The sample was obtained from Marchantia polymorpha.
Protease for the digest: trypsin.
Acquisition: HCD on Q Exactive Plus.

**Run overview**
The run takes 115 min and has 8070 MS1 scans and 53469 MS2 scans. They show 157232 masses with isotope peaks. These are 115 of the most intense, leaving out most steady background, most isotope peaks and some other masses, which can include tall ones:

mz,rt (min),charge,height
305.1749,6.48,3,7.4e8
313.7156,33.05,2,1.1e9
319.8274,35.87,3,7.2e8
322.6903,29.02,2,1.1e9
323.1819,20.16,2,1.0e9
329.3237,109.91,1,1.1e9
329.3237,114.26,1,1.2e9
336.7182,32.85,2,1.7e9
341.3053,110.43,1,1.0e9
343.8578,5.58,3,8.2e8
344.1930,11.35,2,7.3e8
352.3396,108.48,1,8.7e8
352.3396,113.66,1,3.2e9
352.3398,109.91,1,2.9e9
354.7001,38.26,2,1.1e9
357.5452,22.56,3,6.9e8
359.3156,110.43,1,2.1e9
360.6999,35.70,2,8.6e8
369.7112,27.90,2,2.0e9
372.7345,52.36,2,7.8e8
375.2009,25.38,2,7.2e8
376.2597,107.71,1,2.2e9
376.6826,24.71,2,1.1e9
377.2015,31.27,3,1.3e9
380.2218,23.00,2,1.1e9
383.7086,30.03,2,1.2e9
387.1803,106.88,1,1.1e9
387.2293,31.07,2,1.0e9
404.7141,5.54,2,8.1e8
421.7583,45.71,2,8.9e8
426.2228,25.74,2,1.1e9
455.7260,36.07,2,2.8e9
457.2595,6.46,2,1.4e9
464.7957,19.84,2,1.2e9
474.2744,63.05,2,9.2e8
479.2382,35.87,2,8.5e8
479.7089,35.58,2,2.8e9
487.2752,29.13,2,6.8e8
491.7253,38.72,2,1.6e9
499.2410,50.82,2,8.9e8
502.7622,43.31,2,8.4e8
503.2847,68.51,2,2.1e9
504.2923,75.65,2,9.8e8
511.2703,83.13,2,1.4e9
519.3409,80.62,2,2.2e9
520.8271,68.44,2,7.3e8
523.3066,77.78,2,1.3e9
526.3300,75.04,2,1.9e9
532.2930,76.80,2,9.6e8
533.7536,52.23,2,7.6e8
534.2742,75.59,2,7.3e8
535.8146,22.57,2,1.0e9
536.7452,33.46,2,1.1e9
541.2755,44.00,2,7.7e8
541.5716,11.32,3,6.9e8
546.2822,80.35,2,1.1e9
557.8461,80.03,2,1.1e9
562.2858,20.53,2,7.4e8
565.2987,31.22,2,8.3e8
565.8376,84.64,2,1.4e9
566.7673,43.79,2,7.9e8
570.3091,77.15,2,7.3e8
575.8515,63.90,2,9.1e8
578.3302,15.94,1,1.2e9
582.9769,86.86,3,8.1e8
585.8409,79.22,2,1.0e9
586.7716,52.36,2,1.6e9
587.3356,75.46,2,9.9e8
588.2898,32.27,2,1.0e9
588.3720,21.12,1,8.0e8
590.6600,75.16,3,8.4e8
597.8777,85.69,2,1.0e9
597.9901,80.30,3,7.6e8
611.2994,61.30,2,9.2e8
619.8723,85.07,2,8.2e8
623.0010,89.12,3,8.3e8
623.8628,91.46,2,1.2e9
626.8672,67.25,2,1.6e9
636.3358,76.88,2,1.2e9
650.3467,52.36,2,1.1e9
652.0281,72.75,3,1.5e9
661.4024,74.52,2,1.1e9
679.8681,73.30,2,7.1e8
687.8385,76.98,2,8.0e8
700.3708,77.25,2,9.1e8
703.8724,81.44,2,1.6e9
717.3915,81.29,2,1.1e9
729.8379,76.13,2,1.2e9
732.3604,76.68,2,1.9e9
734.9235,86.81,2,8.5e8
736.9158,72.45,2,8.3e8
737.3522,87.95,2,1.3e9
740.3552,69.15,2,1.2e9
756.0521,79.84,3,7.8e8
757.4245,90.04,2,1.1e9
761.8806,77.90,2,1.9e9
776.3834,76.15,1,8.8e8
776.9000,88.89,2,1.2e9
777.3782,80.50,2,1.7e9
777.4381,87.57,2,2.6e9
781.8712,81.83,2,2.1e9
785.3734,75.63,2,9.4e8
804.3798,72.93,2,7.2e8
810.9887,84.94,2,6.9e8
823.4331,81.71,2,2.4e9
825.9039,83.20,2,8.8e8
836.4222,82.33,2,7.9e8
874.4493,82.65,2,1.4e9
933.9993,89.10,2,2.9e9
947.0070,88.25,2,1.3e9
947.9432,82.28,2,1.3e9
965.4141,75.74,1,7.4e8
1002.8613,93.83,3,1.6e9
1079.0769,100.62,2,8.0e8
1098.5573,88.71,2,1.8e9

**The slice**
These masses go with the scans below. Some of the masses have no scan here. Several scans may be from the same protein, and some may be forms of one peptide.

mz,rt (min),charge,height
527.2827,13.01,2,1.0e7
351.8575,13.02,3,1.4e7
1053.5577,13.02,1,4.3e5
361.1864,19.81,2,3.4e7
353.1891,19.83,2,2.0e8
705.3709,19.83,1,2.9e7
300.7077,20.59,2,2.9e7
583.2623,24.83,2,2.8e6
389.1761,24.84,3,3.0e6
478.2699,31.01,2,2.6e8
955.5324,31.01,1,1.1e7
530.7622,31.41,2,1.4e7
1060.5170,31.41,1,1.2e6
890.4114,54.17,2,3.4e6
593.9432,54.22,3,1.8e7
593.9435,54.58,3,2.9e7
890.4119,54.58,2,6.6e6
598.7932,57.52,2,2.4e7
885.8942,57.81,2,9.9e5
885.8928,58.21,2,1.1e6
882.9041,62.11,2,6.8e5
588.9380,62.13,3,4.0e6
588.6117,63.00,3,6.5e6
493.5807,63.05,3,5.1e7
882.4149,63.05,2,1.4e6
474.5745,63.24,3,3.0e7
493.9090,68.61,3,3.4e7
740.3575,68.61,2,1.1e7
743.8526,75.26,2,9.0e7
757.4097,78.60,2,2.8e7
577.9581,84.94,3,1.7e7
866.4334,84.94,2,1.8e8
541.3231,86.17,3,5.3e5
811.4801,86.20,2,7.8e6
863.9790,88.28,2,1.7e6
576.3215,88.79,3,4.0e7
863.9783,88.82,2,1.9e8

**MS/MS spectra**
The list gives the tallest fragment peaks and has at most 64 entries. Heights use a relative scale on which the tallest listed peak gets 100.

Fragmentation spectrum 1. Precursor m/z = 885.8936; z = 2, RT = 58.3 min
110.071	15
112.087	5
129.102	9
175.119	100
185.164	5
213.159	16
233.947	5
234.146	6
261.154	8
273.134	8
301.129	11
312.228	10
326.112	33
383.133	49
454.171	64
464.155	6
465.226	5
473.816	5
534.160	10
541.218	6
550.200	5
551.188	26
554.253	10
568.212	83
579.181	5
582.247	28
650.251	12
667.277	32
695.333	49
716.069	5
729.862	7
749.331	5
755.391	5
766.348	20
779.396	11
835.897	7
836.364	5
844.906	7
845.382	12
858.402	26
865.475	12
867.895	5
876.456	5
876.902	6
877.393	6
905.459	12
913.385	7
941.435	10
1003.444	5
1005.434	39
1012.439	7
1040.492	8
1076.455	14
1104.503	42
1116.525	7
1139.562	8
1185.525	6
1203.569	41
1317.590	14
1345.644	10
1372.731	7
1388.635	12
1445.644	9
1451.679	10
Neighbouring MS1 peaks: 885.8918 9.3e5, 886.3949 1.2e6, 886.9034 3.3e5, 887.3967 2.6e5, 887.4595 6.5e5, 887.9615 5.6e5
ID: VTDEHIYM(+15.99)VVNAGC(+47.98)R (confidence 0.90)
Fragment matches: 175.119 y1 +R | 326.112 y2 +C(+47.98) | 383.133 y3 +G | 454.171 y4 +A | 568.212 y5 +N | 667.277 y6 +V | 766.348 y7 +V | 913.385 y8 +M(+15.99) | 1076.455 y9 +Y | 836.364 y14^2 | 582.247 b5 | 695.333 b6 +I | 858.402 b7 +Y | 1005.434 b8 +M(+15.99) | 1104.503 b9 +V | 1203.569 b10 +V | 1388.635 b12 +NA | 551.188 y5-17 | 650.251 y6-17 | 749.331 y7-17 | 941.435 b8-64 | 554.253 a5 | 110.071 H immonium | 112.087 R-17 immonium

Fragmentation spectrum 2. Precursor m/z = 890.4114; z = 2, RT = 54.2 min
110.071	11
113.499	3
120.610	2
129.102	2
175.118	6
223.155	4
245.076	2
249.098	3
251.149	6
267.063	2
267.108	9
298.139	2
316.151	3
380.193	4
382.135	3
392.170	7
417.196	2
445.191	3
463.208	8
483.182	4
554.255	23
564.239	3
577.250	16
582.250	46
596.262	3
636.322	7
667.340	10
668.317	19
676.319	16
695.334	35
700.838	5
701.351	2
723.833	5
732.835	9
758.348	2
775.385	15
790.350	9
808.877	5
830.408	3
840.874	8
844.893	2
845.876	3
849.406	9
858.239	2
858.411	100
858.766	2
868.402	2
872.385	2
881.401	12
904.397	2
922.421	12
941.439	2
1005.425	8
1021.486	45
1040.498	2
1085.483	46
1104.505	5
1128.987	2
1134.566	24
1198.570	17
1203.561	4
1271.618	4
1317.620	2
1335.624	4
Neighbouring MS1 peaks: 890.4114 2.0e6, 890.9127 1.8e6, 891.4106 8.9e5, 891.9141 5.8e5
Compared with scan 1, the neutral mass is about 9.04 Da heavier. The peaks in common include scan 1's b5, b6, b8, b9, b10 and y1. Moved by the same mass: that scan's y3 to 392.170, y4 to 463.208, y5 to 577.250, y6 to 676.319, y7 to 775.385.
ID: VTDEHIYM(+15.99)VVNAGC(+57.02)R (confidence 0.99)
Fragment matches: 175.118 y1 +R | 392.170 y3 +GC(+57.02) | 463.208 y4 +A | 577.250 y5 +N | 676.319 y6 +V | 775.385 y7 +V | 922.421 y8 +M(+15.99) | 1085.483 y9 +Y | 1198.570 y10 +I | 1335.624 y11 +H | 668.317 y11^2 | 732.835 y12^2 +E | 790.350 y13^2 +D | 840.874 y14^2 +T | 316.151 b3 +VTD | 445.191 b4 +E | 582.250 b5 +H | 695.334 b6 +I | 1005.425 b8 +YM(+15.99) | 1104.505 b9 +V | 1203.561 b10 +V | 1317.620 b11 +N | 1021.486 y9-64 | 1134.566 y10-64 | 636.322 y11-64^2 | 700.838 y12-64^2 | 723.833 y12-18^2 | 758.348 y13-64^2 | 808.877 y14-64^2 | 298.139 b3-18 | 564.239 b5-18 | 941.439 b8-64 | 1040.498 b9-64 | 417.196 a4 | 554.255 a5 | 667.340 a6 | 858.411 parent-64^2 | 881.401 parent-18^2 | 223.155 internal HI-28 | 245.076 internal DE | 249.098 internal EH-18 | 251.149 internal HI | 267.108 internal EH | 380.193 internal EHI | 382.135 internal DEH | 483.182 internal TDEH | 110.071 H immonium

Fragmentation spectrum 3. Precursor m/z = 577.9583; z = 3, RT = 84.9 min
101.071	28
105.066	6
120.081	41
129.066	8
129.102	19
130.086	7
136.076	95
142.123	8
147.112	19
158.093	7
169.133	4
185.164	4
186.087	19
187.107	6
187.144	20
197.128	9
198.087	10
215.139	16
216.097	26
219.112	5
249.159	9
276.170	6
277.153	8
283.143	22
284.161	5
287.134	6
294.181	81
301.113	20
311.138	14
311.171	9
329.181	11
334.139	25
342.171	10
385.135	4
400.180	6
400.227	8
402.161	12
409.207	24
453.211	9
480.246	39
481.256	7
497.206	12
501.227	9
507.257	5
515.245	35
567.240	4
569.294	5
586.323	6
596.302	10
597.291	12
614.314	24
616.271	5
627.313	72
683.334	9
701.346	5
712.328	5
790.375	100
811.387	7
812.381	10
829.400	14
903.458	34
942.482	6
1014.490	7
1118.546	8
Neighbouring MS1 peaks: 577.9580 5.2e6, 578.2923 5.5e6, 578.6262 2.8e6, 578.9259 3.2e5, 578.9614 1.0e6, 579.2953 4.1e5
ID: LTNADVSQIYFADFK (confidence 0.99)
Fragment matches: 147.112 y1 +K | 294.181 y2 +F | 409.207 y3 +D | 480.246 y4 +A | 627.313 y5 +F | 790.375 y6 +Y | 903.458 y7 +I | 1118.546 y9 +SQ | 215.139 b2 +LT | 329.181 b3 +N | 515.245 b5 +AD | 614.314 b6 +V | 701.346 b7 +S | 829.400 b8 +Q | 942.482 b9 +I | 129.102 y1-18 | 130.086 y1-17 | 276.170 y2-18 | 277.153 y2-17 | 1014.490 y8-17 | 507.257 y8-18^2 | 197.128 b2-18 | 311.171 b3-18 | 596.302 b6-18 | 597.291 b6-17 | 683.334 b7-18 | 811.387 b8-18 | 812.381 b8-17 | 187.144 a2 | 158.093 internal NA-28 | 186.087 internal NA | 187.107 internal VS | 198.087 internal TN-18 | 216.097 internal TN | 219.112 internal FA | 283.143 internal YF-28 | 287.134 internal TNA | 301.113 internal NAD | 311.138 internal YF | 334.139 internal FAD | 400.180 internal NADV | 402.161 internal TNAD | 101.071 Q immonium | 120.081 F immonium | 136.076 Y immonium

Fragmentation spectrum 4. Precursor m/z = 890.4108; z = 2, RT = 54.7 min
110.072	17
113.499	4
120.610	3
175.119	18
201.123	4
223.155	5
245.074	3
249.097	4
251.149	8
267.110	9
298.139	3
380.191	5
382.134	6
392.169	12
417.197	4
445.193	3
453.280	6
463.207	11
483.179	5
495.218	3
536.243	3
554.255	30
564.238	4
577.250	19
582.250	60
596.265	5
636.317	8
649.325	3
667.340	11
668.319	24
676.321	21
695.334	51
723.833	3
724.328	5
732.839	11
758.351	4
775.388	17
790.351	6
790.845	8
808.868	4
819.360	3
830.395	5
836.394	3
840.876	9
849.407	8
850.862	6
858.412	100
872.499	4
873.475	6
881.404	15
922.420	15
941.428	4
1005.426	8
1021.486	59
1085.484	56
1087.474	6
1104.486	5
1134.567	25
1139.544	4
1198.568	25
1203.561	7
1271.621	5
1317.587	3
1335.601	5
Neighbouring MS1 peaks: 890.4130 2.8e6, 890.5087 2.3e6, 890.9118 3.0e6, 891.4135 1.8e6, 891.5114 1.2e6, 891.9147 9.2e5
The same precursor as scan 2. Recurring here: scan 2's y7, y8, y9, y10, y11^2, y12^2, y13^2 and y14^2.
ID: VTDEHIYM(+15.99)VVNAGC(+57.02)R (confidence 0.99)
Fragment matches: 175.119 y1 +R | 392.169 y3 +GC(+57.02) | 463.207 y4 +A | 577.250 y5 +N | 676.321 y6 +V | 775.388 y7 +V | 922.420 y8 +M(+15.99) | 1085.484 y9 +Y | 1198.568 y10 +I | 668.319 y11^2 +H | 732.839 y12^2 +E | 790.351 y13^2 +D | 840.876 y14^2 +T | 201.123 b2 +VT | 445.193 b4 +DE | 582.250 b5 +H | 695.334 b6 +I | 1005.426 b8 +YM(+15.99) | 1203.561 b10 +VV | 1021.486 y9-64 | 1134.567 y10-64 | 1271.621 y11-64 | 636.317 y11-64^2 | 723.833 y12-18^2 | 724.328 y12-17^2 | 758.351 y13-64^2 | 298.139 b3-18 | 564.238 b5-18 | 941.428 b8-64 | 417.197 a4 | 554.255 a5 | 667.340 a6 | 858.412 parent-64^2 | 881.404 parent-18^2 | 223.155 internal HI-28 | 245.074 internal DE | 249.097 internal EH-18 | 251.149 internal HI | 267.110 internal EH | 380.191 internal EHI | 382.134 internal DEH | 483.179 internal TDEH | 495.218 internal DEHI | 110.072 H immonium | 790.845 y13^2+i

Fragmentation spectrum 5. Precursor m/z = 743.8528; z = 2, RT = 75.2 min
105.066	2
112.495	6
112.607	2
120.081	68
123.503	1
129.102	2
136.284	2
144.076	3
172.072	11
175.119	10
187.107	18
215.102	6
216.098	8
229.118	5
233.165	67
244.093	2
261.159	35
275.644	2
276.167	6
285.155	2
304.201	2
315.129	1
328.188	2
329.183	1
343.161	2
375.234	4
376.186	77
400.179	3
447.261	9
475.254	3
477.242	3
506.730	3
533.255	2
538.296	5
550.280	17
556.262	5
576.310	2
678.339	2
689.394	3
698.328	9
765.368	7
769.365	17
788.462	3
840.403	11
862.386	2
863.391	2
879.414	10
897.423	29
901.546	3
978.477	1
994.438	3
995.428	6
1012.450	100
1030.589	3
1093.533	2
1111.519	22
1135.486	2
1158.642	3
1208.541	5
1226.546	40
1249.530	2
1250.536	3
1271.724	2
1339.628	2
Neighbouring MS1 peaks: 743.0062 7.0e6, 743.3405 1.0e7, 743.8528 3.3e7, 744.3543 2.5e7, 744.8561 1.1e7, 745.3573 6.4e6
ID: FLDVN(+0.98)GAAC(+57.02)YVTR (confidence 0.99)
Fragment matches: 175.119 y1 +R | 276.167 y2 +T | 375.234 y3 +V | 538.296 y4 +Y | 698.328 y5 +C(+57.02) | 769.365 y6 +A | 840.403 y7 +A | 897.423 y8 +G | 1012.450 y9 +N(+0.98) | 506.730 y9^2 | 1111.519 y10 +V | 556.262 y10^2 | 1226.546 y11 +D | 1339.628 y12 +L | 261.159 b2 +FL | 376.186 b3 +D | 475.254 b4 +V | 879.414 y8-18 | 994.438 y9-18 | 995.428 y9-17 | 1208.541 y11-18 | 233.165 a2 | 447.261 a4 | 187.107 internal DV-28 | 215.102 internal DV | 229.118 internal LD | 244.093 internal N(+0.98)GA | 315.129 internal N(+0.98)GAA | 328.188 internal LDV | 343.161 internal VN(+0.98)GA | 120.081 F immonium

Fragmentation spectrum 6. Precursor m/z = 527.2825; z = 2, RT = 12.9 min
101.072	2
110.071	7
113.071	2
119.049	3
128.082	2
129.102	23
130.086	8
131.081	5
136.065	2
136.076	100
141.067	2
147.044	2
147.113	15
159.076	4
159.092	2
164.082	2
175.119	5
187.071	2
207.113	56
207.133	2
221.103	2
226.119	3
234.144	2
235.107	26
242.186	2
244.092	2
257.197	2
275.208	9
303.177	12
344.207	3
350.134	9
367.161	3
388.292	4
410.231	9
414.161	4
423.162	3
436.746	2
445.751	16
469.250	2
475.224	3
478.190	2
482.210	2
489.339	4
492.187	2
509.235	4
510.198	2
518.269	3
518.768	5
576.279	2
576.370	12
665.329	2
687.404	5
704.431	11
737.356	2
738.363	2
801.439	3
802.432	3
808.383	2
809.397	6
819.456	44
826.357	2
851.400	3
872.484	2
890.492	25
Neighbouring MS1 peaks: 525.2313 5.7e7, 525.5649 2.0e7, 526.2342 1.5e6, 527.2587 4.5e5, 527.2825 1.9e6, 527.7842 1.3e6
ID: YADQSTLKK (confidence 0.99)
Fragment matches: 147.113 y1 +K | 275.208 y2 +K | 388.292 y3 +L | 489.339 y4 +T | 576.370 y5 +S | 704.431 y6 +Q | 819.456 y7 +D | 410.231 y7^2 | 890.492 y8 +A | 445.751 y8^2 | 235.107 b2 +YA | 350.134 b3 +D | 478.190 b4 +Q | 129.102 y1-18 | 130.086 y1-17 | 257.197 y2-18 | 687.404 y6-17 | 344.207 y6-17^2 | 801.439 y7-18 | 802.432 y7-17 | 872.484 y8-18 | 436.746 y8-18^2 | 207.113 a2 | 518.768 parent-17^2 | 159.076 internal AD-28 | 187.071 internal AD | 242.186 internal LK | 244.092 internal DQ | 101.072 Q immonium | 136.076 Y immonium

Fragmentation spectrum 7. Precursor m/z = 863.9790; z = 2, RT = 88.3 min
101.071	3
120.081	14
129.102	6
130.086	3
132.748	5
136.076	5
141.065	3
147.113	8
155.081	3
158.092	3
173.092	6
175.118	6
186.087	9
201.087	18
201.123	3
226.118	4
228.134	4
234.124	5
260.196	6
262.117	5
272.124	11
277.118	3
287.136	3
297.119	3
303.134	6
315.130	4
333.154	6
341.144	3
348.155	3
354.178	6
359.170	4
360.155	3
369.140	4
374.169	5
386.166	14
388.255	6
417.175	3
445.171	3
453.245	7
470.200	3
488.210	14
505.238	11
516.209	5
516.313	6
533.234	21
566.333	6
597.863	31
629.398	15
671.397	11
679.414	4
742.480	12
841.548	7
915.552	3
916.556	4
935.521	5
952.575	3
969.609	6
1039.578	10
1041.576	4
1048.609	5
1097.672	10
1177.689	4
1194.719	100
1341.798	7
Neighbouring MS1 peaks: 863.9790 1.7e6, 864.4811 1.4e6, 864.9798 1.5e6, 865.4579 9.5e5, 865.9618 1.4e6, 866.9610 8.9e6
ID: AEANFPGAQVILQQLK (confidence 0.99)
Fragment matches: 147.113 y1 +K | 260.196 y2 +L | 388.255 y3 +Q | 516.313 y4 +Q | 629.398 y5 +L | 742.480 y6 +I | 841.548 y7 +V | 969.609 y8 +Q | 1097.672 y10 +GA | 1194.719 y11 +P | 597.863 y11^2 | 1341.798 y12 +F | 671.397 y12^2 | 201.087 b2 +AE | 272.124 b3 +A | 386.166 b4 +N | 533.234 b5 +F | 129.102 y1-18 | 130.086 y1-17 | 952.575 y8-17 | 1177.689 y11-17 | 369.140 b4-17 | 516.209 b5-17 | 173.092 a2 | 505.238 a5 | 155.081 internal PG | 158.092 internal AN-28 | 186.087 internal AN | 226.118 internal PGA | 228.134 internal QV | 234.124 internal NF-28 | 262.117 internal NF | 297.119 internal EAN-18 | 315.130 internal EAN | 333.154 internal ANF | 354.178 internal PGAQ | 359.170 internal NFP | 453.245 internal PGAQV | 101.071 Q immonium | 120.081 F immonium

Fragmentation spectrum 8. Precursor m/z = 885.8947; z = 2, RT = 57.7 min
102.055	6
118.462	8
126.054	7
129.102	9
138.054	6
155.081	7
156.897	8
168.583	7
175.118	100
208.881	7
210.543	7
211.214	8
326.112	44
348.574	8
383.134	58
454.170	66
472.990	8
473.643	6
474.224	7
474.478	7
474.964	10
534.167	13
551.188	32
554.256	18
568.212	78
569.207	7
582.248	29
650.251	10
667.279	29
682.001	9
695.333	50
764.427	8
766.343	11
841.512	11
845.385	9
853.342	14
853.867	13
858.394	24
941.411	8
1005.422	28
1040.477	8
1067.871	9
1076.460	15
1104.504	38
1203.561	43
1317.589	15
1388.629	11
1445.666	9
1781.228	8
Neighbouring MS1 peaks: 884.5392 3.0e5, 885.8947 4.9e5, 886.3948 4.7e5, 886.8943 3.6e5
Same precursor as scan 1. Recurring here: scan 1's y1, y2, y3, y4, y5, y6, y7 and y9.
ID: VTDEHIYM(+15.99)VVNAGC(+47.98)R (confidence 0.90)
Fragment matches: 175.118 y1 +R | 326.112 y2 +C(+47.98) | 383.134 y3 +G | 454.170 y4 +A | 568.212 y5 +N | 667.279 y6 +V | 766.343 y7 +V | 1076.460 y9 +YM(+15.99) | 582.248 b5 | 695.333 b6 +I | 858.394 b7 +Y | 1005.422 b8 +M(+15.99) | 1104.504 b9 +V | 1203.561 b10 +V | 1317.589 b11 +N | 1388.629 b12 +A | 1445.666 b13 +G | 551.188 y5-17 | 650.251 y6-17 | 554.256 a5 | 102.055 E immonium

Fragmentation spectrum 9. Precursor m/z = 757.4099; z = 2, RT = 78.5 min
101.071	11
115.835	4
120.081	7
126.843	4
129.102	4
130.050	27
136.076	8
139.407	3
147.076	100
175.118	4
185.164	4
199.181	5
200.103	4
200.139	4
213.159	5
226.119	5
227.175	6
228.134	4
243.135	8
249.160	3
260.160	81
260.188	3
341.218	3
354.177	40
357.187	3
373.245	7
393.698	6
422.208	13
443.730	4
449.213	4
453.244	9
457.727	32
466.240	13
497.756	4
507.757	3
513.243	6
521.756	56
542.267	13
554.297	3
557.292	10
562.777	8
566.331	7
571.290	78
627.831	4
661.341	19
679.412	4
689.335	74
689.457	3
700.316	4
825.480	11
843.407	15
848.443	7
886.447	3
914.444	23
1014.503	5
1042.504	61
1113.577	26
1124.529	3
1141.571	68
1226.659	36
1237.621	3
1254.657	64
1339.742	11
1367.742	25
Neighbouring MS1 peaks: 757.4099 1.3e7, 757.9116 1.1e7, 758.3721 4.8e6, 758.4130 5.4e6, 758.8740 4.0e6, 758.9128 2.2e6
ID: RAEANFPGAQVILQ (confidence 0.99)
Fragment matches: 147.076 y1 +Q | 260.160 y2 +L | 373.245 y3 +I | 825.480 y8 | 357.187 b3 +RAE | 542.267 b5 +AN | 689.335 b6 +F | 393.698 b7^2 +P | 843.407 b8 +G | 422.208 b8^2 | 914.444 b9 +A | 457.727 b9^2 | 1042.504 b10 +Q | 521.756 b10^2 | 1141.571 b11 +V | 571.290 b11^2 | 1254.657 b12 +I | 627.831 b12^2 | 1367.742 b13 +L | 130.050 y1-17 | 243.135 y2-17 | 449.213 b9-17^2 | 513.243 b10-17^2 | 562.777 b11-17^2 | 1237.621 b12-17 | 661.341 a6 | 886.447 a9 | 1014.503 a10 | 1113.577 a11 | 1226.659 a12 | 1339.742 a13 | 185.164 internal VI-28 | 199.181 internal IL-28 | 200.103 internal AQ | 200.139 internal QV-28 | 213.159 internal VI | 226.119 internal PGA | 227.175 internal IL | 228.134 internal QV | 341.218 internal QVI | 354.177 internal PGAQ | 453.244 internal PGAQV | 566.331 internal PGAQVI | 101.071 Q immonium | 120.081 F immonium

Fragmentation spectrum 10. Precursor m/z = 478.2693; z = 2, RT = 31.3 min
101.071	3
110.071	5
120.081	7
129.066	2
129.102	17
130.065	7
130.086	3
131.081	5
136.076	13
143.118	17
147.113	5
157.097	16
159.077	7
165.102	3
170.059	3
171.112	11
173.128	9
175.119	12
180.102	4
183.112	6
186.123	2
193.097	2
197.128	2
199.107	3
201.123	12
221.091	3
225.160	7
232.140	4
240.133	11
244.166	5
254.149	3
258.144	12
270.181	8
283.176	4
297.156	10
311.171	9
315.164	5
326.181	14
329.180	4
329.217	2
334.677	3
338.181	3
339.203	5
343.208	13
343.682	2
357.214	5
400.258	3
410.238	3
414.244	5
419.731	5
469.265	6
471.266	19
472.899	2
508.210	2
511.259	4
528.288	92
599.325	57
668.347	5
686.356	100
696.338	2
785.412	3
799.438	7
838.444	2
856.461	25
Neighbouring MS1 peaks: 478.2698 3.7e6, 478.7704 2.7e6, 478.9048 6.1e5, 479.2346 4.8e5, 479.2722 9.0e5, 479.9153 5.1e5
ID: VGLSAGGAPAR (confidence 0.99)
Fragment matches: 175.119 y1 +R | 343.208 y3 +PA | 414.244 y4 +A | 471.266 y5 +G | 528.288 y6 +G | 599.325 y7 +A | 686.356 y8 +S | 343.682 y8^2 | 799.438 y9 +L | 856.461 y10 +G | 157.097 b2 +VG | 270.181 b3 +L | 357.214 b4 +S | 326.181 y3-17 | 511.259 y6-17 | 668.347 y8-18 | 334.677 y8-18^2 | 838.444 y10-18 | 419.731 y10-18^2 | 339.203 b4-18 | 410.238 b5-18 | 129.102 a2 | 329.217 a4 | 469.265 parent-18^2 | 101.071 internal AG-28 | 129.066 internal AG | 131.081 internal SA-28 | 143.118 internal GL-28 | 159.077 internal SA | 171.112 internal GL | 173.128 internal LS-28 | 183.112 internal LS-18 | 201.123 internal LS | 240.133 internal APA | 258.144 internal GLS | 297.156 internal GAPA | 329.180 internal GLSA

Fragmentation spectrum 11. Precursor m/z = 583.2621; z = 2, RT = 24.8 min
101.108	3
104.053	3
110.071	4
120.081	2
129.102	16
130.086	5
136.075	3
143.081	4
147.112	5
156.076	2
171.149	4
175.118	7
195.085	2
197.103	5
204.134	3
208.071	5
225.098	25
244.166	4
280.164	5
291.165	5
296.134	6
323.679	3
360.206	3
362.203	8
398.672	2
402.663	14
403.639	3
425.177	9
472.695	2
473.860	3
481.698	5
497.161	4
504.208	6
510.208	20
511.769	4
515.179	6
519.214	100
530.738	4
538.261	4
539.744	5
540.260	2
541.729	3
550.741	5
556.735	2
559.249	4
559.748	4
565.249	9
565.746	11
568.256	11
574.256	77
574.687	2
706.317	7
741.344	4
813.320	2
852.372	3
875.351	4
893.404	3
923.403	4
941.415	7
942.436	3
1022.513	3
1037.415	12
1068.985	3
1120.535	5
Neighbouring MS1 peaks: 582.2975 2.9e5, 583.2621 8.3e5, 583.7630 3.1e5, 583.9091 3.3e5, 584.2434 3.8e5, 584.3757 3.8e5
ID: SHAEILDASGK with a calcium ion in place of two protons (+37.947 Da); the site is not settled (confidence 0.90)
Fragment matches: 147.112 y1 +K | 204.134 y2 +G | 291.165 y3 +S | 362.203 y4 +A | 515.179 y5 +D(+37.95) | 741.344 y7 +IL | 941.415 y9 +AE | 539.744 y10^2 +H | 225.098 b2 +SH | 296.134 b3 +A | 425.177 b4 +E | 538.261 b5 +I | 402.663 b7^2 +LD(+37.95) | 875.351 b8 +A | 481.698 b9^2 +S | 510.208 b10^2 +G | 129.102 y1-18 | 130.086 y1-17 | 497.161 y5-18 | 852.372 y8-18 | 530.738 y10-18^2 | 472.695 b9-18^2 | 197.103 a2 | 574.256 parent-18^2 | 101.108 K immonium | 110.071 H immonium

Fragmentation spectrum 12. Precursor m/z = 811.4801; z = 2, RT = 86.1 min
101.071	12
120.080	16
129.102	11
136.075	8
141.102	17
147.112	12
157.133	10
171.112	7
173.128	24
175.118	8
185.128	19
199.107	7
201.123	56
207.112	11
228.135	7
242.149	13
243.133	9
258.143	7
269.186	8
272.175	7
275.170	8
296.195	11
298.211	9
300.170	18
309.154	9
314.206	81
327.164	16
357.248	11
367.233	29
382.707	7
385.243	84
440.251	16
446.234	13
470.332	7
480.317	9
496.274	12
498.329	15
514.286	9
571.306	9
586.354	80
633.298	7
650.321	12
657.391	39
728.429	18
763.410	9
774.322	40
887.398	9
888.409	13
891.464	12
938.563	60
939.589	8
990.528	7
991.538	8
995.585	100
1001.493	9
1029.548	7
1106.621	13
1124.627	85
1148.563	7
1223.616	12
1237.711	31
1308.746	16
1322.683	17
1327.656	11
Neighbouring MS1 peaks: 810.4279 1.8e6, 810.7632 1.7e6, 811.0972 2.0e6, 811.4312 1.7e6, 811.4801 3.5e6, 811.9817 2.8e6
ID: SLLAIQ(+0.98)GPLAAPTLQK (confidence 0.99)
Fragment matches: 147.112 y1 +K | 275.170 y2 +Q | 586.354 y5 +PTL | 657.391 y6 +A | 728.429 y7 +A | 938.563 y9 +PL | 995.585 y10 +G | 1124.627 y11 +Q(+0.98) | 1237.711 y12 +I | 1308.746 y13 +A | 201.123 b2 +SL | 314.206 b3 +L | 385.243 b4 +A | 498.329 b5 +I | 129.102 y1-18 | 258.143 y2-17 | 1106.621 y11-18 | 296.195 b3-18 | 367.233 b4-18 | 480.317 b5-18 | 173.128 a2 | 357.248 a4 | 470.332 a5 | 157.133 internal LA-28 | 171.112 internal PT-28 | 185.128 internal LA | 199.107 internal PT | 242.149 internal LQ | 243.133 internal IQ(+0.98) | 298.211 internal LLA | 440.251 internal PTLQ | 101.071 Q immonium

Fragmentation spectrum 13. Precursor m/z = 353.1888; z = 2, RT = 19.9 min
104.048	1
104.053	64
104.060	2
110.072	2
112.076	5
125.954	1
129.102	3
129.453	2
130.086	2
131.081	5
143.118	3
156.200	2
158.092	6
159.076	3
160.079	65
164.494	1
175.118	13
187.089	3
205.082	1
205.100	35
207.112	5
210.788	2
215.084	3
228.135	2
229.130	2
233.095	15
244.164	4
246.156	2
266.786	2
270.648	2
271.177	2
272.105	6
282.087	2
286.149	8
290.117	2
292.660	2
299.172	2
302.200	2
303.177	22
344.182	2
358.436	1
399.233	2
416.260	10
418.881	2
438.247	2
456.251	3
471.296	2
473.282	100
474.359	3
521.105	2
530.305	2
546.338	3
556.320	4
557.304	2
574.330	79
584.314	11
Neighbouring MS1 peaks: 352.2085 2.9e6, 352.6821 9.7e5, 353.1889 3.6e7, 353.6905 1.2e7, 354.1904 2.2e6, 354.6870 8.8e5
ID: MTGLGAR (confidence 0.99)
Fragment matches: 175.118 y1 +R | 246.156 y2 +A | 303.177 y3 +G | 416.260 y4 +L | 473.282 y5 +G | 574.330 y6 +T | 233.095 b2 +MT | 290.117 b3 +G | 158.092 y1-17 | 229.130 y2-17 | 286.149 y3-17 | 399.233 y4-17 | 456.251 y5-17 | 556.320 y6-18 | 557.304 y6-17 | 215.084 b2-18 | 272.105 b3-18 | 205.100 a2 | 344.182 parent-18^2 | 131.081 internal TG-28 | 159.076 internal TG | 228.135 internal GLG | 299.172 internal GLGA | 104.053 M immonium

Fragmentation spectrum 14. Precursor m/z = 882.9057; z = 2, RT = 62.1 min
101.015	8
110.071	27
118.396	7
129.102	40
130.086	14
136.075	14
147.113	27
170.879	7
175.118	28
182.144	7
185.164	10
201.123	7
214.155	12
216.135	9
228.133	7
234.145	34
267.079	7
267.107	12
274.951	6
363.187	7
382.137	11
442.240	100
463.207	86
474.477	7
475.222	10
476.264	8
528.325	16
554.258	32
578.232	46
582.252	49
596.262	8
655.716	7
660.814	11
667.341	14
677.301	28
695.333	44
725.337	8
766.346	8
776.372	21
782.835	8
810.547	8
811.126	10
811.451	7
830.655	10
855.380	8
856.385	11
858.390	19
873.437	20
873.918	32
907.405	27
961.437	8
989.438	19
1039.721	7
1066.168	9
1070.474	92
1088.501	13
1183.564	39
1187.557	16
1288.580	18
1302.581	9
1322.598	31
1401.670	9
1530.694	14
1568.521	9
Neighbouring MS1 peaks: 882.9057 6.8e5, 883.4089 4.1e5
Relative to scan 4, this peptide measures about 15.01 Da lighter. The peaks in common include that scan's b2, b5, b6, y1 and y4. Moved by the same mass, divided by the ion's charge: that scan's y8 to 907.405, y9 to 1070.474, y10 to 1183.564, y11^2 to 660.814, y12^2 to 725.337.
ID: VTDEHIYMVVN(+0.98)AGC(+57.02)R (confidence 0.99)
Fragment matches: 175.118 y1 +R | 463.207 y4 +AGC(+57.02) | 578.232 y5 +N(+0.98) | 677.301 y6 +V | 776.372 y7 +V | 907.405 y8 +M | 1070.474 y9 +Y | 1183.564 y10 +I | 660.814 y11^2 +H | 725.337 y12^2 +E | 782.835 y13^2 +D | 201.123 b2 +VT | 582.252 b5 +DEH | 695.333 b6 +I | 858.390 b7 +Y | 989.438 b8 +M | 1088.501 b9 +V | 1187.557 b10 +V | 1302.581 b11 +N(+0.98) | 554.258 a5 | 667.341 a6 | 961.437 a8 | 267.107 internal EH | 382.137 internal DEH | 110.071 H immonium | 136.075 Y immonium

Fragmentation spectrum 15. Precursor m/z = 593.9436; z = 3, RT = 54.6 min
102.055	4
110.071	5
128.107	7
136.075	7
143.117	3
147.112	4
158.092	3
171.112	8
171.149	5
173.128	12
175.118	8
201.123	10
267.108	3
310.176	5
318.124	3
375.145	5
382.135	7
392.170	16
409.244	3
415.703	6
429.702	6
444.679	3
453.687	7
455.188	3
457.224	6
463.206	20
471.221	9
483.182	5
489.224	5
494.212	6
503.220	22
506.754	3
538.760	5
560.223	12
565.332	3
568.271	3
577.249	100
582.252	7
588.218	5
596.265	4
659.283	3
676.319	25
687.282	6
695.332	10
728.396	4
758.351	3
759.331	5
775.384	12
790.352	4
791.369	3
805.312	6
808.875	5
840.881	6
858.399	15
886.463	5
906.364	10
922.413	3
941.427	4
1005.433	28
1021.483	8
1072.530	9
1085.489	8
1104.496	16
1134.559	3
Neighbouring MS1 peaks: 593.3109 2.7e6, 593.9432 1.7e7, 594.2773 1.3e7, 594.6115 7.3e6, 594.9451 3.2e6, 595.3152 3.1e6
The same neutral mass as scan 2, in a different charge state and at about the same time. Recurring here: scan 2's y4, y5, y6, y7, y8, y9, y13^2 and y14^2.
ID: VTDEHIYM(+15.99)VVNAGC(+57.02)R (confidence 0.99)
Fragment matches: 175.118 y1 +R | 392.170 y3 +GC(+57.02) | 463.206 y4 +A | 577.249 y5 +N | 676.319 y6 +V | 775.384 y7 +V | 922.413 y8 +M(+15.99) | 1085.489 y9 +Y | 790.352 y13^2 | 840.881 y14^2 +T | 201.123 b2 +VT | 582.252 b5 +DEH | 695.332 b6 +I | 858.399 b7 +Y | 429.702 b7^2 | 1005.433 b8 +M(+15.99) | 503.220 b8^2 | 1104.496 b9 +V | 158.092 y1-17 | 318.124 y2-17 | 375.145 y3-17 | 560.223 y5-17 | 659.283 y6-17 | 758.351 y7-17 | 1021.483 y9-64 | 808.875 y14-64^2 | 494.212 b8-18^2 | 173.128 a2 | 267.108 internal EH | 382.135 internal DEH | 483.182 internal TDEH | 102.055 E immonium | 110.071 H immonium | 136.075 Y immonium

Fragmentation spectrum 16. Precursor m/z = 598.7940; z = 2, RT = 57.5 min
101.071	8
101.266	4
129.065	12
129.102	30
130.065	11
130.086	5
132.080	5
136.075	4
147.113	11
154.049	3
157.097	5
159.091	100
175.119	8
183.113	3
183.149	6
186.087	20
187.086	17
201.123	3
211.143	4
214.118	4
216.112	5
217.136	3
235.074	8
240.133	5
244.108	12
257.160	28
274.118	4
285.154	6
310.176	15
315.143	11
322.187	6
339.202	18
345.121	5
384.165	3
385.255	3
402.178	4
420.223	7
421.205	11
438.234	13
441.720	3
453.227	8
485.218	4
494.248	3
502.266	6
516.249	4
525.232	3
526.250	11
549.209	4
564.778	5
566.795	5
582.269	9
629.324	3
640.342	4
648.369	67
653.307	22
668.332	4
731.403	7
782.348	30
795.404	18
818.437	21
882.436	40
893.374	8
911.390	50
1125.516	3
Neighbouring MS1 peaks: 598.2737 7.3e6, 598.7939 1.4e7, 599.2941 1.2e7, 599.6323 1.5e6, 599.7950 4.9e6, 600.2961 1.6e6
ID: AGWSM(+15.99)PIQYK (confidence 0.99)
Fragment matches: 147.113 y1 +K | 310.176 y2 +Y | 438.234 y3 +Q | 648.369 y5 +PI | 795.404 y6 +M(+15.99) | 882.436 y7 +S | 441.720 y7^2 | 129.065 b2 +AG | 315.143 b3 +W | 402.178 b4 +S | 549.209 b5 +M(+15.99) | 129.102 y1-18 | 130.086 y1-17 | 420.223 y3-18 | 421.205 y3-17 | 731.403 y6-64 | 818.437 y7-64 | 526.250 y8-17^2 | 384.165 b4-18 | 582.269 b6-64 | 101.071 a2 | 566.795 parent-64^2 | 183.149 internal PI-28 | 211.143 internal PI | 216.112 internal GW-28 | 235.074 internal SM(+15.99) | 244.108 internal GW | 274.118 internal WS | 339.202 internal PIQ | 502.266 internal PIQY | 136.075 Y immonium | 159.091 W immonium

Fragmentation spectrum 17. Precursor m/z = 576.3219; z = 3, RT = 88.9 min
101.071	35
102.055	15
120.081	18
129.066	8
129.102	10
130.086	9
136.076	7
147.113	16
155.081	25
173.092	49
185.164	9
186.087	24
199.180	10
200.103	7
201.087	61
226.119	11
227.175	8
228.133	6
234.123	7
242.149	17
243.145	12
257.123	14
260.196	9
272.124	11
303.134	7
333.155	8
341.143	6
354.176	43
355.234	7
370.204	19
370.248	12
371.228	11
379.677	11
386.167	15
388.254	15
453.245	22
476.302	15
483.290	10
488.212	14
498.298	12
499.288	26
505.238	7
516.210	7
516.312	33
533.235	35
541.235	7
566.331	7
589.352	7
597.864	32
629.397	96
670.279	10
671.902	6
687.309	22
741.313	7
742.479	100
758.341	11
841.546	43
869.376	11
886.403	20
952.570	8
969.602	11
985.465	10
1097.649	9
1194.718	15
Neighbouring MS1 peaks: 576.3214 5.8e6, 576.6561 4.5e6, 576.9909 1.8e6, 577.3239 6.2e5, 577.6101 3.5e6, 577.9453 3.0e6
Same neutral mass as scan 7, at another charge. The peaks in common include scan 7's y3, y4, y5, y6, y7, y8, y11 and y11^2.
ID: AEANFPGAQVILQQLK (confidence 0.99)
Fragment matches: 147.113 y1 +K | 260.196 y2 +L | 388.254 y3 +Q | 516.312 y4 +Q | 629.397 y5 +L | 742.479 y6 +I | 841.546 y7 +V | 969.602 y8 +Q | 1194.718 y11 +PGA | 597.864 y11^2 | 201.087 b2 +AE | 272.124 b3 +A | 386.167 b4 +N | 533.235 b5 +F | 687.309 b7 +PG | 758.341 b8 +A | 886.403 b9 +Q | 985.465 b10 +V | 129.102 y1-18 | 130.086 y1-17 | 371.228 y3-17 | 498.298 y4-18 | 499.288 y4-17 | 952.570 y8-17 | 589.352 y11-17^2 | 516.210 b5-17 | 670.279 b7-17 | 741.313 b8-17 | 869.376 b9-17 | 173.092 a2 | 505.238 a5 | 129.066 internal GA | 155.081 internal PG | 186.087 internal AN | 199.180 internal IL-28 | 200.103 internal AQ | 226.119 internal PGA | 227.175 internal IL | 228.133 internal QV | 242.149 internal LQ | 257.123 internal QQ | 333.155 internal ANF | 354.176 internal PGAQ | 355.234 internal ILQ | 453.245 internal PGAQV | 483.290 internal ILQQ | 566.331 internal PGAQVI | 101.071 Q immonium | 102.055 E immonium | 120.081 F immonium

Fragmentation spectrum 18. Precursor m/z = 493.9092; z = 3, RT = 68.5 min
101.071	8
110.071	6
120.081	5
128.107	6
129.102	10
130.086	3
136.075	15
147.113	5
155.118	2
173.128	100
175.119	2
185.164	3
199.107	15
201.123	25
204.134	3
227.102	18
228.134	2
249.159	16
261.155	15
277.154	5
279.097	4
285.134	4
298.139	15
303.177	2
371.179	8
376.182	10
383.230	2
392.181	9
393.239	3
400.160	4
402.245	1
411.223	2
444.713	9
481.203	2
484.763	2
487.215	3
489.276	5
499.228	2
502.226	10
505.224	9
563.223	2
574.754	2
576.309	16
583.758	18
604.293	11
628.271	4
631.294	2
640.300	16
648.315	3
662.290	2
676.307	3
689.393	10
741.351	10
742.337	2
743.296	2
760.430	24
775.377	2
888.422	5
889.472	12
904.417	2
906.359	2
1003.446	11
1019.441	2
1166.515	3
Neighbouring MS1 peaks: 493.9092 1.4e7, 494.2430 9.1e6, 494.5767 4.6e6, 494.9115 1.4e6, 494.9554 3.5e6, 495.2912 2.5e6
ID: TVLYDFHVEN(+0.98)GGK (confidence 0.99)
Fragment matches: 147.113 y1 +K | 204.134 y2 +G | 261.155 y3 +G | 376.182 y4 +N(+0.98) | 505.224 y5 +E | 604.293 y6 +V | 741.351 y7 +H | 371.179 y7^2 | 888.422 y8 +F | 444.713 y8^2 | 1003.446 y9 +D | 502.226 y9^2 | 1166.515 y10 +Y | 583.758 y10^2 | 640.300 y11^2 +L | 201.123 b2 +TV | 129.102 y1-18 | 130.086 y1-17 | 487.215 y5-18 | 574.754 y10-18^2 | 631.294 y11-18^2 | 173.128 a2 | 249.159 internal LY-28 | 277.154 internal LY | 279.097 internal YD | 285.134 internal FH | 392.181 internal LYD | 400.160 internal DFH | 481.203 internal HVEN(+0.98) | 499.228 internal DFHV | 563.223 internal YDFH | 110.071 H immonium | 120.081 F immonium | 136.075 Y immonium

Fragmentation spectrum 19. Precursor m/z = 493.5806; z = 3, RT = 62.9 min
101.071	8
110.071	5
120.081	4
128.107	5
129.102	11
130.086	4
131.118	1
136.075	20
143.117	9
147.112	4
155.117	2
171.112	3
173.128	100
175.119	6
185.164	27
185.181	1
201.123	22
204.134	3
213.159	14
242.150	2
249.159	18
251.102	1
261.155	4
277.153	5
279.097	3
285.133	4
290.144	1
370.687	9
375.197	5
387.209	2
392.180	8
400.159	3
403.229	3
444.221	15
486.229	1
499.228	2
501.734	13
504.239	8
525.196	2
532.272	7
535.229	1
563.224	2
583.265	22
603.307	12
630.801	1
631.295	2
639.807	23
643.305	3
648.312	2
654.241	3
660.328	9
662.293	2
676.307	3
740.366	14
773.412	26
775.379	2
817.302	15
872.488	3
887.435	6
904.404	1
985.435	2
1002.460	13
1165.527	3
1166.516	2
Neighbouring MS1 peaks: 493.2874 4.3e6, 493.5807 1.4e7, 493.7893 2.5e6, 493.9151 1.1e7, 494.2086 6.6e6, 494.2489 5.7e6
Relative to scan 18, this peptide measures about 0.99 Da lighter. Shared peaks include that scan's b2, y1, y2 and y3. Shifted by that mass, divided by the ion's charge: that scan's y4 to 375.197, y5 to 504.239, y6 to 603.307, y7 to 740.366, y7^2 to 370.687.
ID: TVLYDFHVENGGK (confidence 0.99)
Fragment matches: 147.112 y1 +K | 204.134 y2 +G | 261.155 y3 +G | 375.197 y4 +N | 504.239 y5 +E | 603.307 y6 +V | 740.366 y7 +H | 370.687 y7^2 | 887.435 y8 +F | 444.221 y8^2 | 1002.460 y9 +D | 501.734 y9^2 | 1165.527 y10 +Y | 583.265 y10^2 | 639.807 y11^2 +L | 201.123 b2 +TV | 129.102 y1-18 | 130.086 y1-17 | 486.229 y5-18 | 985.435 y9-17 | 630.801 y11-18^2 | 631.295 y11-17^2 | 173.128 a2 | 185.164 internal VL-28 | 213.159 internal VL | 249.159 internal LY-28 | 251.102 internal YD-28 | 277.153 internal LY | 279.097 internal YD | 285.133 internal FH | 392.180 internal LYD | 400.159 internal DFH | 499.228 internal DFHV | 563.224 internal YDFH | 110.071 H immonium | 120.081 F immonium | 136.075 Y immonium

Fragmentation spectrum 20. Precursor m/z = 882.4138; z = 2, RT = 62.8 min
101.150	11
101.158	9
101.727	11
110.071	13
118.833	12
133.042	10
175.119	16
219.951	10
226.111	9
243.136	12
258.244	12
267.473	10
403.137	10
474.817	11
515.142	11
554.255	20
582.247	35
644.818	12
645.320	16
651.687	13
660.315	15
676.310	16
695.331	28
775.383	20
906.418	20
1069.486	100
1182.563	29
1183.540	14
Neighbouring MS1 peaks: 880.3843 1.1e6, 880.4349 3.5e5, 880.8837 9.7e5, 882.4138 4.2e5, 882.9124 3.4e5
Against scan 14, the neutral mass is about 0.98 Da lighter. Recurring here: that scan's b5, b6 and y1. Shifted by that mass: scan 14's y6 to 676.310, y7 to 775.383, y8 to 906.418, y9 to 1069.486, y10 to 1182.563.
ID: VTDEHIYMVVNAGC(+57.02)R (confidence 0.99)
Fragment matches: 175.119 y1 +R | 676.310 y6 | 775.383 y7 +V | 906.418 y8 +M | 1069.486 y9 +Y | 1182.563 y10 +I | 660.315 y11^2 +H | 582.247 b5 | 695.331 b6 +I | 554.255 a5 | 403.137 internal NAGC(+57.02) | 110.071 H immonium | 133.042 C(cam) immonium

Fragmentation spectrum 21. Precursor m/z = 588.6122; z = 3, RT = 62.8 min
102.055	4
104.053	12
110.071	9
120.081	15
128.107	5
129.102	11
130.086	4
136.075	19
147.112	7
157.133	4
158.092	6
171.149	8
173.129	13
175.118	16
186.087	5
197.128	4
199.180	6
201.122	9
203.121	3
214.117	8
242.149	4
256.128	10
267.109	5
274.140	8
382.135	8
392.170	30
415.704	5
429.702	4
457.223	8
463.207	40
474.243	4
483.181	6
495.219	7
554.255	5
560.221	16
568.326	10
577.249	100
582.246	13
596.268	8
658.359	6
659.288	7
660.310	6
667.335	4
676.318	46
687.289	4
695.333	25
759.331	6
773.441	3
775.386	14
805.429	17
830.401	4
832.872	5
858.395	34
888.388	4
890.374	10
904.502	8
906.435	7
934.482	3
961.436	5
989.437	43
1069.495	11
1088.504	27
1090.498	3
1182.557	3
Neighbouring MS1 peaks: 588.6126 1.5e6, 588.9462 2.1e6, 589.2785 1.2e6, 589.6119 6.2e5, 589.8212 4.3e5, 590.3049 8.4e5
The same neutral mass as scan 20, at another charge and at about the same time. Shared peaks include that scan's b5, b6, y1, y6, y7 and y9.
ID: VTDEHIYMVVNAGC(+57.02)R (confidence 0.99)
Fragment matches: 175.118 y1 +R | 392.170 y3 +GC(+57.02) | 463.207 y4 +A | 577.249 y5 +N | 676.318 y6 +V | 775.386 y7 +V | 1069.495 y9 +YM | 832.872 y14^2 | 201.122 b2 +VT | 582.246 b5 +DEH | 695.333 b6 +I | 858.395 b7 +Y | 429.702 b7^2 | 989.437 b8 +M | 495.219 b8^2 | 1088.504 b9 +V | 158.092 y1-17 | 560.221 y5-17 | 659.288 y6-17 | 173.129 a2 | 554.255 a5 | 667.335 a6 | 830.401 a7 | 961.436 a8 | 186.087 internal NA | 214.117 internal VN | 267.109 internal EH | 382.135 internal DEH | 483.181 internal TDEH | 102.055 E immonium | 104.053 M immonium | 110.071 H immonium | 136.075 Y immonium

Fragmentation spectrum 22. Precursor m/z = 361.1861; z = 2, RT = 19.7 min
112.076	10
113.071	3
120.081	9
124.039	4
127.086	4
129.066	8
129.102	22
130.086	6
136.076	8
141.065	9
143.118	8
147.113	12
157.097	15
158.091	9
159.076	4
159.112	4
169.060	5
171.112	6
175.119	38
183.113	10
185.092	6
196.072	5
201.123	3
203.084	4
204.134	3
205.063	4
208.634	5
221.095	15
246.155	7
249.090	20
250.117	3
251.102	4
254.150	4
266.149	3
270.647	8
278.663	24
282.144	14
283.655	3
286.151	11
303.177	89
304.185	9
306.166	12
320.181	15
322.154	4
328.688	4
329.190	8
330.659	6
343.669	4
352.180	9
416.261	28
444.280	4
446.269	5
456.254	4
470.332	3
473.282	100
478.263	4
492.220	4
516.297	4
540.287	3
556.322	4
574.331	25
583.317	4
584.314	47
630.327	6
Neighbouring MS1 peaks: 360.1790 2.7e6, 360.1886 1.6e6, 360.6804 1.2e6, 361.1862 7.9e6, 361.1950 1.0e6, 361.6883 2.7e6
Compared with scan 13, this peptide measures about 15.99 Da heavier. Recurring here: scan 13's y1, y2, y3, y4, y5 and y6. Shifted by that mass: that scan's b2 to 249.090.
ID: M(+15.99)TGLGAR (confidence 0.99)
Fragment matches: 175.119 y1 +R | 246.155 y2 +A | 303.177 y3 +G | 416.261 y4 +L | 208.634 y4^2 | 473.282 y5 +G | 574.331 y6 +T | 249.090 b2 +M(+15.99)T | 158.091 y1-17 | 286.151 y3-17 | 456.254 y5-17 | 556.322 y6-18 | 278.663 y6-18^2 | 185.092 b2-64 | 221.095 a2 | 329.190 parent-64^2 | 352.180 parent-18^2 | 129.066 internal GA | 141.065 internal TG-18 | 143.118 internal GL-28 | 159.076 internal TG | 171.112 internal GL

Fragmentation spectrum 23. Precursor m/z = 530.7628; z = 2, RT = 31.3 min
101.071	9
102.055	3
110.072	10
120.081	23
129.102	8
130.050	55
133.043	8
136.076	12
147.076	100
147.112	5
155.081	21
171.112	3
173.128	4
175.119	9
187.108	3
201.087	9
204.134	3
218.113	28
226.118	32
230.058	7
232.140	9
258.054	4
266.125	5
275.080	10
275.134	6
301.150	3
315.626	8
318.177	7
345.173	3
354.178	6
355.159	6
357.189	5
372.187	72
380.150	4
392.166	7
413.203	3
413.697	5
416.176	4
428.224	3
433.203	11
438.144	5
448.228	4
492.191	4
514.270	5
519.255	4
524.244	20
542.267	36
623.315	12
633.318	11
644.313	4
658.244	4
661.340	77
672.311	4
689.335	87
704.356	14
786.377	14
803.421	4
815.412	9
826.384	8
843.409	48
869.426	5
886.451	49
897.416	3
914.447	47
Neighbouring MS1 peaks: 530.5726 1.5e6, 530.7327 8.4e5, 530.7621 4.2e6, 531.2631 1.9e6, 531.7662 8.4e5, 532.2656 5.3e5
Relative to scan 9, the neutral mass is about 453.29 Da lighter. Recurring here: scan 9's b3, b5, b6, b8, b9 and y1. Moved by the same mass: that scan's y8 to 372.187 (y4 here).
ID: RAEANFPGAQ (confidence 0.99)
Fragment matches: 147.076 y1 +Q | 218.113 y2 +A | 275.134 y3 +G | 372.187 y4 +P | 519.255 y5 +F | 357.189 b3 +RAE | 428.224 b4 +A | 542.267 b5 +N | 689.335 b6 +F | 345.173 b6^2 | 843.409 b8 +PG | 914.447 b9 +A | 130.050 y1-17 | 201.087 y2-17 | 354.178 y4-18 | 355.159 y4-17 | 672.311 b6-17 | 826.384 b8-17 | 413.203 b8-18^2 | 413.697 b8-17^2 | 897.416 b9-17 | 514.270 a5 | 661.340 a6 | 815.412 a8 | 886.451 a9 | 155.081 internal PG | 226.118 internal PGA | 101.071 Q immonium | 102.055 E immonium | 120.081 F immonium

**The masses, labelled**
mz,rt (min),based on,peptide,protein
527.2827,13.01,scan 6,YADQSTLKK,"Aminomethyltransferase, mitochondrial (A0A176WBQ4)"
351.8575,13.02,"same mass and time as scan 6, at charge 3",YADQSTLKK,"Aminomethyltransferase, mitochondrial (A0A176WBQ4)"
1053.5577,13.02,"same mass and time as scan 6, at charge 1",YADQSTLKK,"Aminomethyltransferase, mitochondrial (A0A176WBQ4)"
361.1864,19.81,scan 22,M(+15.99)TGLGAR,"Aminomethyltransferase, mitochondrial (A0A176WBQ4)"
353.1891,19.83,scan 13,MTGLGAR,"Aminomethyltransferase, mitochondrial (A0A176WBQ4)"
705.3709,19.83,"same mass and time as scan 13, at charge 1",MTGLGAR,"Aminomethyltransferase, mitochondrial (A0A176WBQ4)"
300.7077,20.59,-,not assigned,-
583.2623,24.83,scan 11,"SHAEILDASGK and a calcium ion in place of two protons (+37.947 Da), position not fixed by the fragments","Aminomethyltransferase, mitochondrial (A0A176WBQ4)"
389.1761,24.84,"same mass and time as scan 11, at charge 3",SHAEILDASGK with a calcium ion in place of two protons (+37.947 Da); the site is not settled,"Aminomethyltransferase, mitochondrial (A0A176WBQ4)"
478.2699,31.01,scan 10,VGLSAGGAPAR,"Aminomethyltransferase, mitochondrial (A0A176WBQ4)"
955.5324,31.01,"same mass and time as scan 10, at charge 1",VGLSAGGAPAR,"Aminomethyltransferase, mitochondrial (A0A176WBQ4)"
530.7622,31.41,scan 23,RAEANFPGAQ,"Aminomethyltransferase, mitochondrial (A0A176WBQ4)"
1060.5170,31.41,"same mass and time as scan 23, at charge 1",RAEANFPGAQ,"Aminomethyltransferase, mitochondrial (A0A176WBQ4)"
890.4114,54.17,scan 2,VTDEHIYM(+15.99)VVNAGC(+57.02)R,"Aminomethyltransferase, mitochondrial (A0A176WBQ4)"
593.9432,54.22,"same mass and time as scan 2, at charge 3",VTDEHIYM(+15.99)VVNAGC(+57.02)R,"Aminomethyltransferase, mitochondrial (A0A176WBQ4)"
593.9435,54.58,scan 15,VTDEHIYM(+15.99)VVNAGC(+57.02)R,"Aminomethyltransferase, mitochondrial (A0A176WBQ4)"
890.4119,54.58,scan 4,VTDEHIYM(+15.99)VVNAGC(+57.02)R,"Aminomethyltransferase, mitochondrial (A0A176WBQ4)"
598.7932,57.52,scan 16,AGWSM(+15.99)PIQYK,"Aminomethyltransferase, mitochondrial (A0A176WBQ4)"
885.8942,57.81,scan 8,VTDEHIYM(+15.99)VVNAGC(+47.98)R,"Aminomethyltransferase, mitochondrial (A0A176WBQ4)"
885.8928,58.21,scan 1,VTDEHIYM(+15.99)VVNAGC(+47.98)R,"Aminomethyltransferase, mitochondrial (A0A176WBQ4)"
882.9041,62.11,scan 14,VTDEHIYMVVN(+0.98)AGC(+57.02)R,"Aminomethyltransferase, mitochondrial (A0A176WBQ4)"
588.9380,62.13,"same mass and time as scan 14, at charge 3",VTDEHIYMVVN(+0.98)AGC(+57.02)R,"Aminomethyltransferase, mitochondrial (A0A176WBQ4)"
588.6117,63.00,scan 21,VTDEHIYMVVNAGC(+57.02)R,"Aminomethyltransferase, mitochondrial (A0A176WBQ4)"
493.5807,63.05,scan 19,TVLYDFHVENGGK,"Aminomethyltransferase, mitochondrial (A0A176WBQ4)"
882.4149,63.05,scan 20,VTDEHIYMVVNAGC(+57.02)R,"Aminomethyltransferase, mitochondrial (A0A176WBQ4)"
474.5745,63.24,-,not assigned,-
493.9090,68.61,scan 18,TVLYDFHVEN(+0.98)GGK,"Aminomethyltransferase, mitochondrial (A0A176WBQ4)"
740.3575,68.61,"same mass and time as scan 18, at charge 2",TVLYDFHVEN(+0.98)GGK,"Aminomethyltransferase, mitochondrial (A0A176WBQ4)"
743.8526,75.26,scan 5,FLDVN(+0.98)GAAC(+57.02)YVTR,"Aminomethyltransferase, mitochondrial (A0A176WBQ4)"
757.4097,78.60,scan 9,RAEANFPGAQVILQ,"Aminomethyltransferase, mitochondrial (A0A176WBQ4)"
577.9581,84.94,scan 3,LTNADVSQIYFADFK,"Aminomethyltransferase, mitochondrial (A0A176WBQ4)"
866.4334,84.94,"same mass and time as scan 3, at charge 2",LTNADVSQIYFADFK,"Aminomethyltransferase, mitochondrial (A0A176WBQ4)"
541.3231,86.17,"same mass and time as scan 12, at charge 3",SLLAIQ(+0.98)GPLAAPTLQK,"Aminomethyltransferase, mitochondrial (A0A176WBQ4)"
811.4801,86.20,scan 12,SLLAIQ(+0.98)GPLAAPTLQK,"Aminomethyltransferase, mitochondrial (A0A176WBQ4)"
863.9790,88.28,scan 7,AEANFPGAQVILQQLK,"Aminomethyltransferase, mitochondrial (A0A176WBQ4)"
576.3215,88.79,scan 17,AEANFPGAQVILQQLK,"Aminomethyltransferase, mitochondrial (A0A176WBQ4)"
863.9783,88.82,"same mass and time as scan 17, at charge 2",AEANFPGAQVILQQLK,"Aminomethyltransferase, mitochondrial (A0A176WBQ4)"

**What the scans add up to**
- Scans 1, 2, 3, 4, 5, 6, 7, 8, 9, 10, 11, 12, 13, 14, 15, 16, 17, 18, 19, 20, 21, 22 and 23: 13 peptides of Aminomethyltransferase, mitochondrial (AXG93_1474s1190, A0A176WBQ4). These scans cover residues 457-478, 483-492, 565-579, 609-652, 687-693, 729-745 and 753-774 of its 835 residues.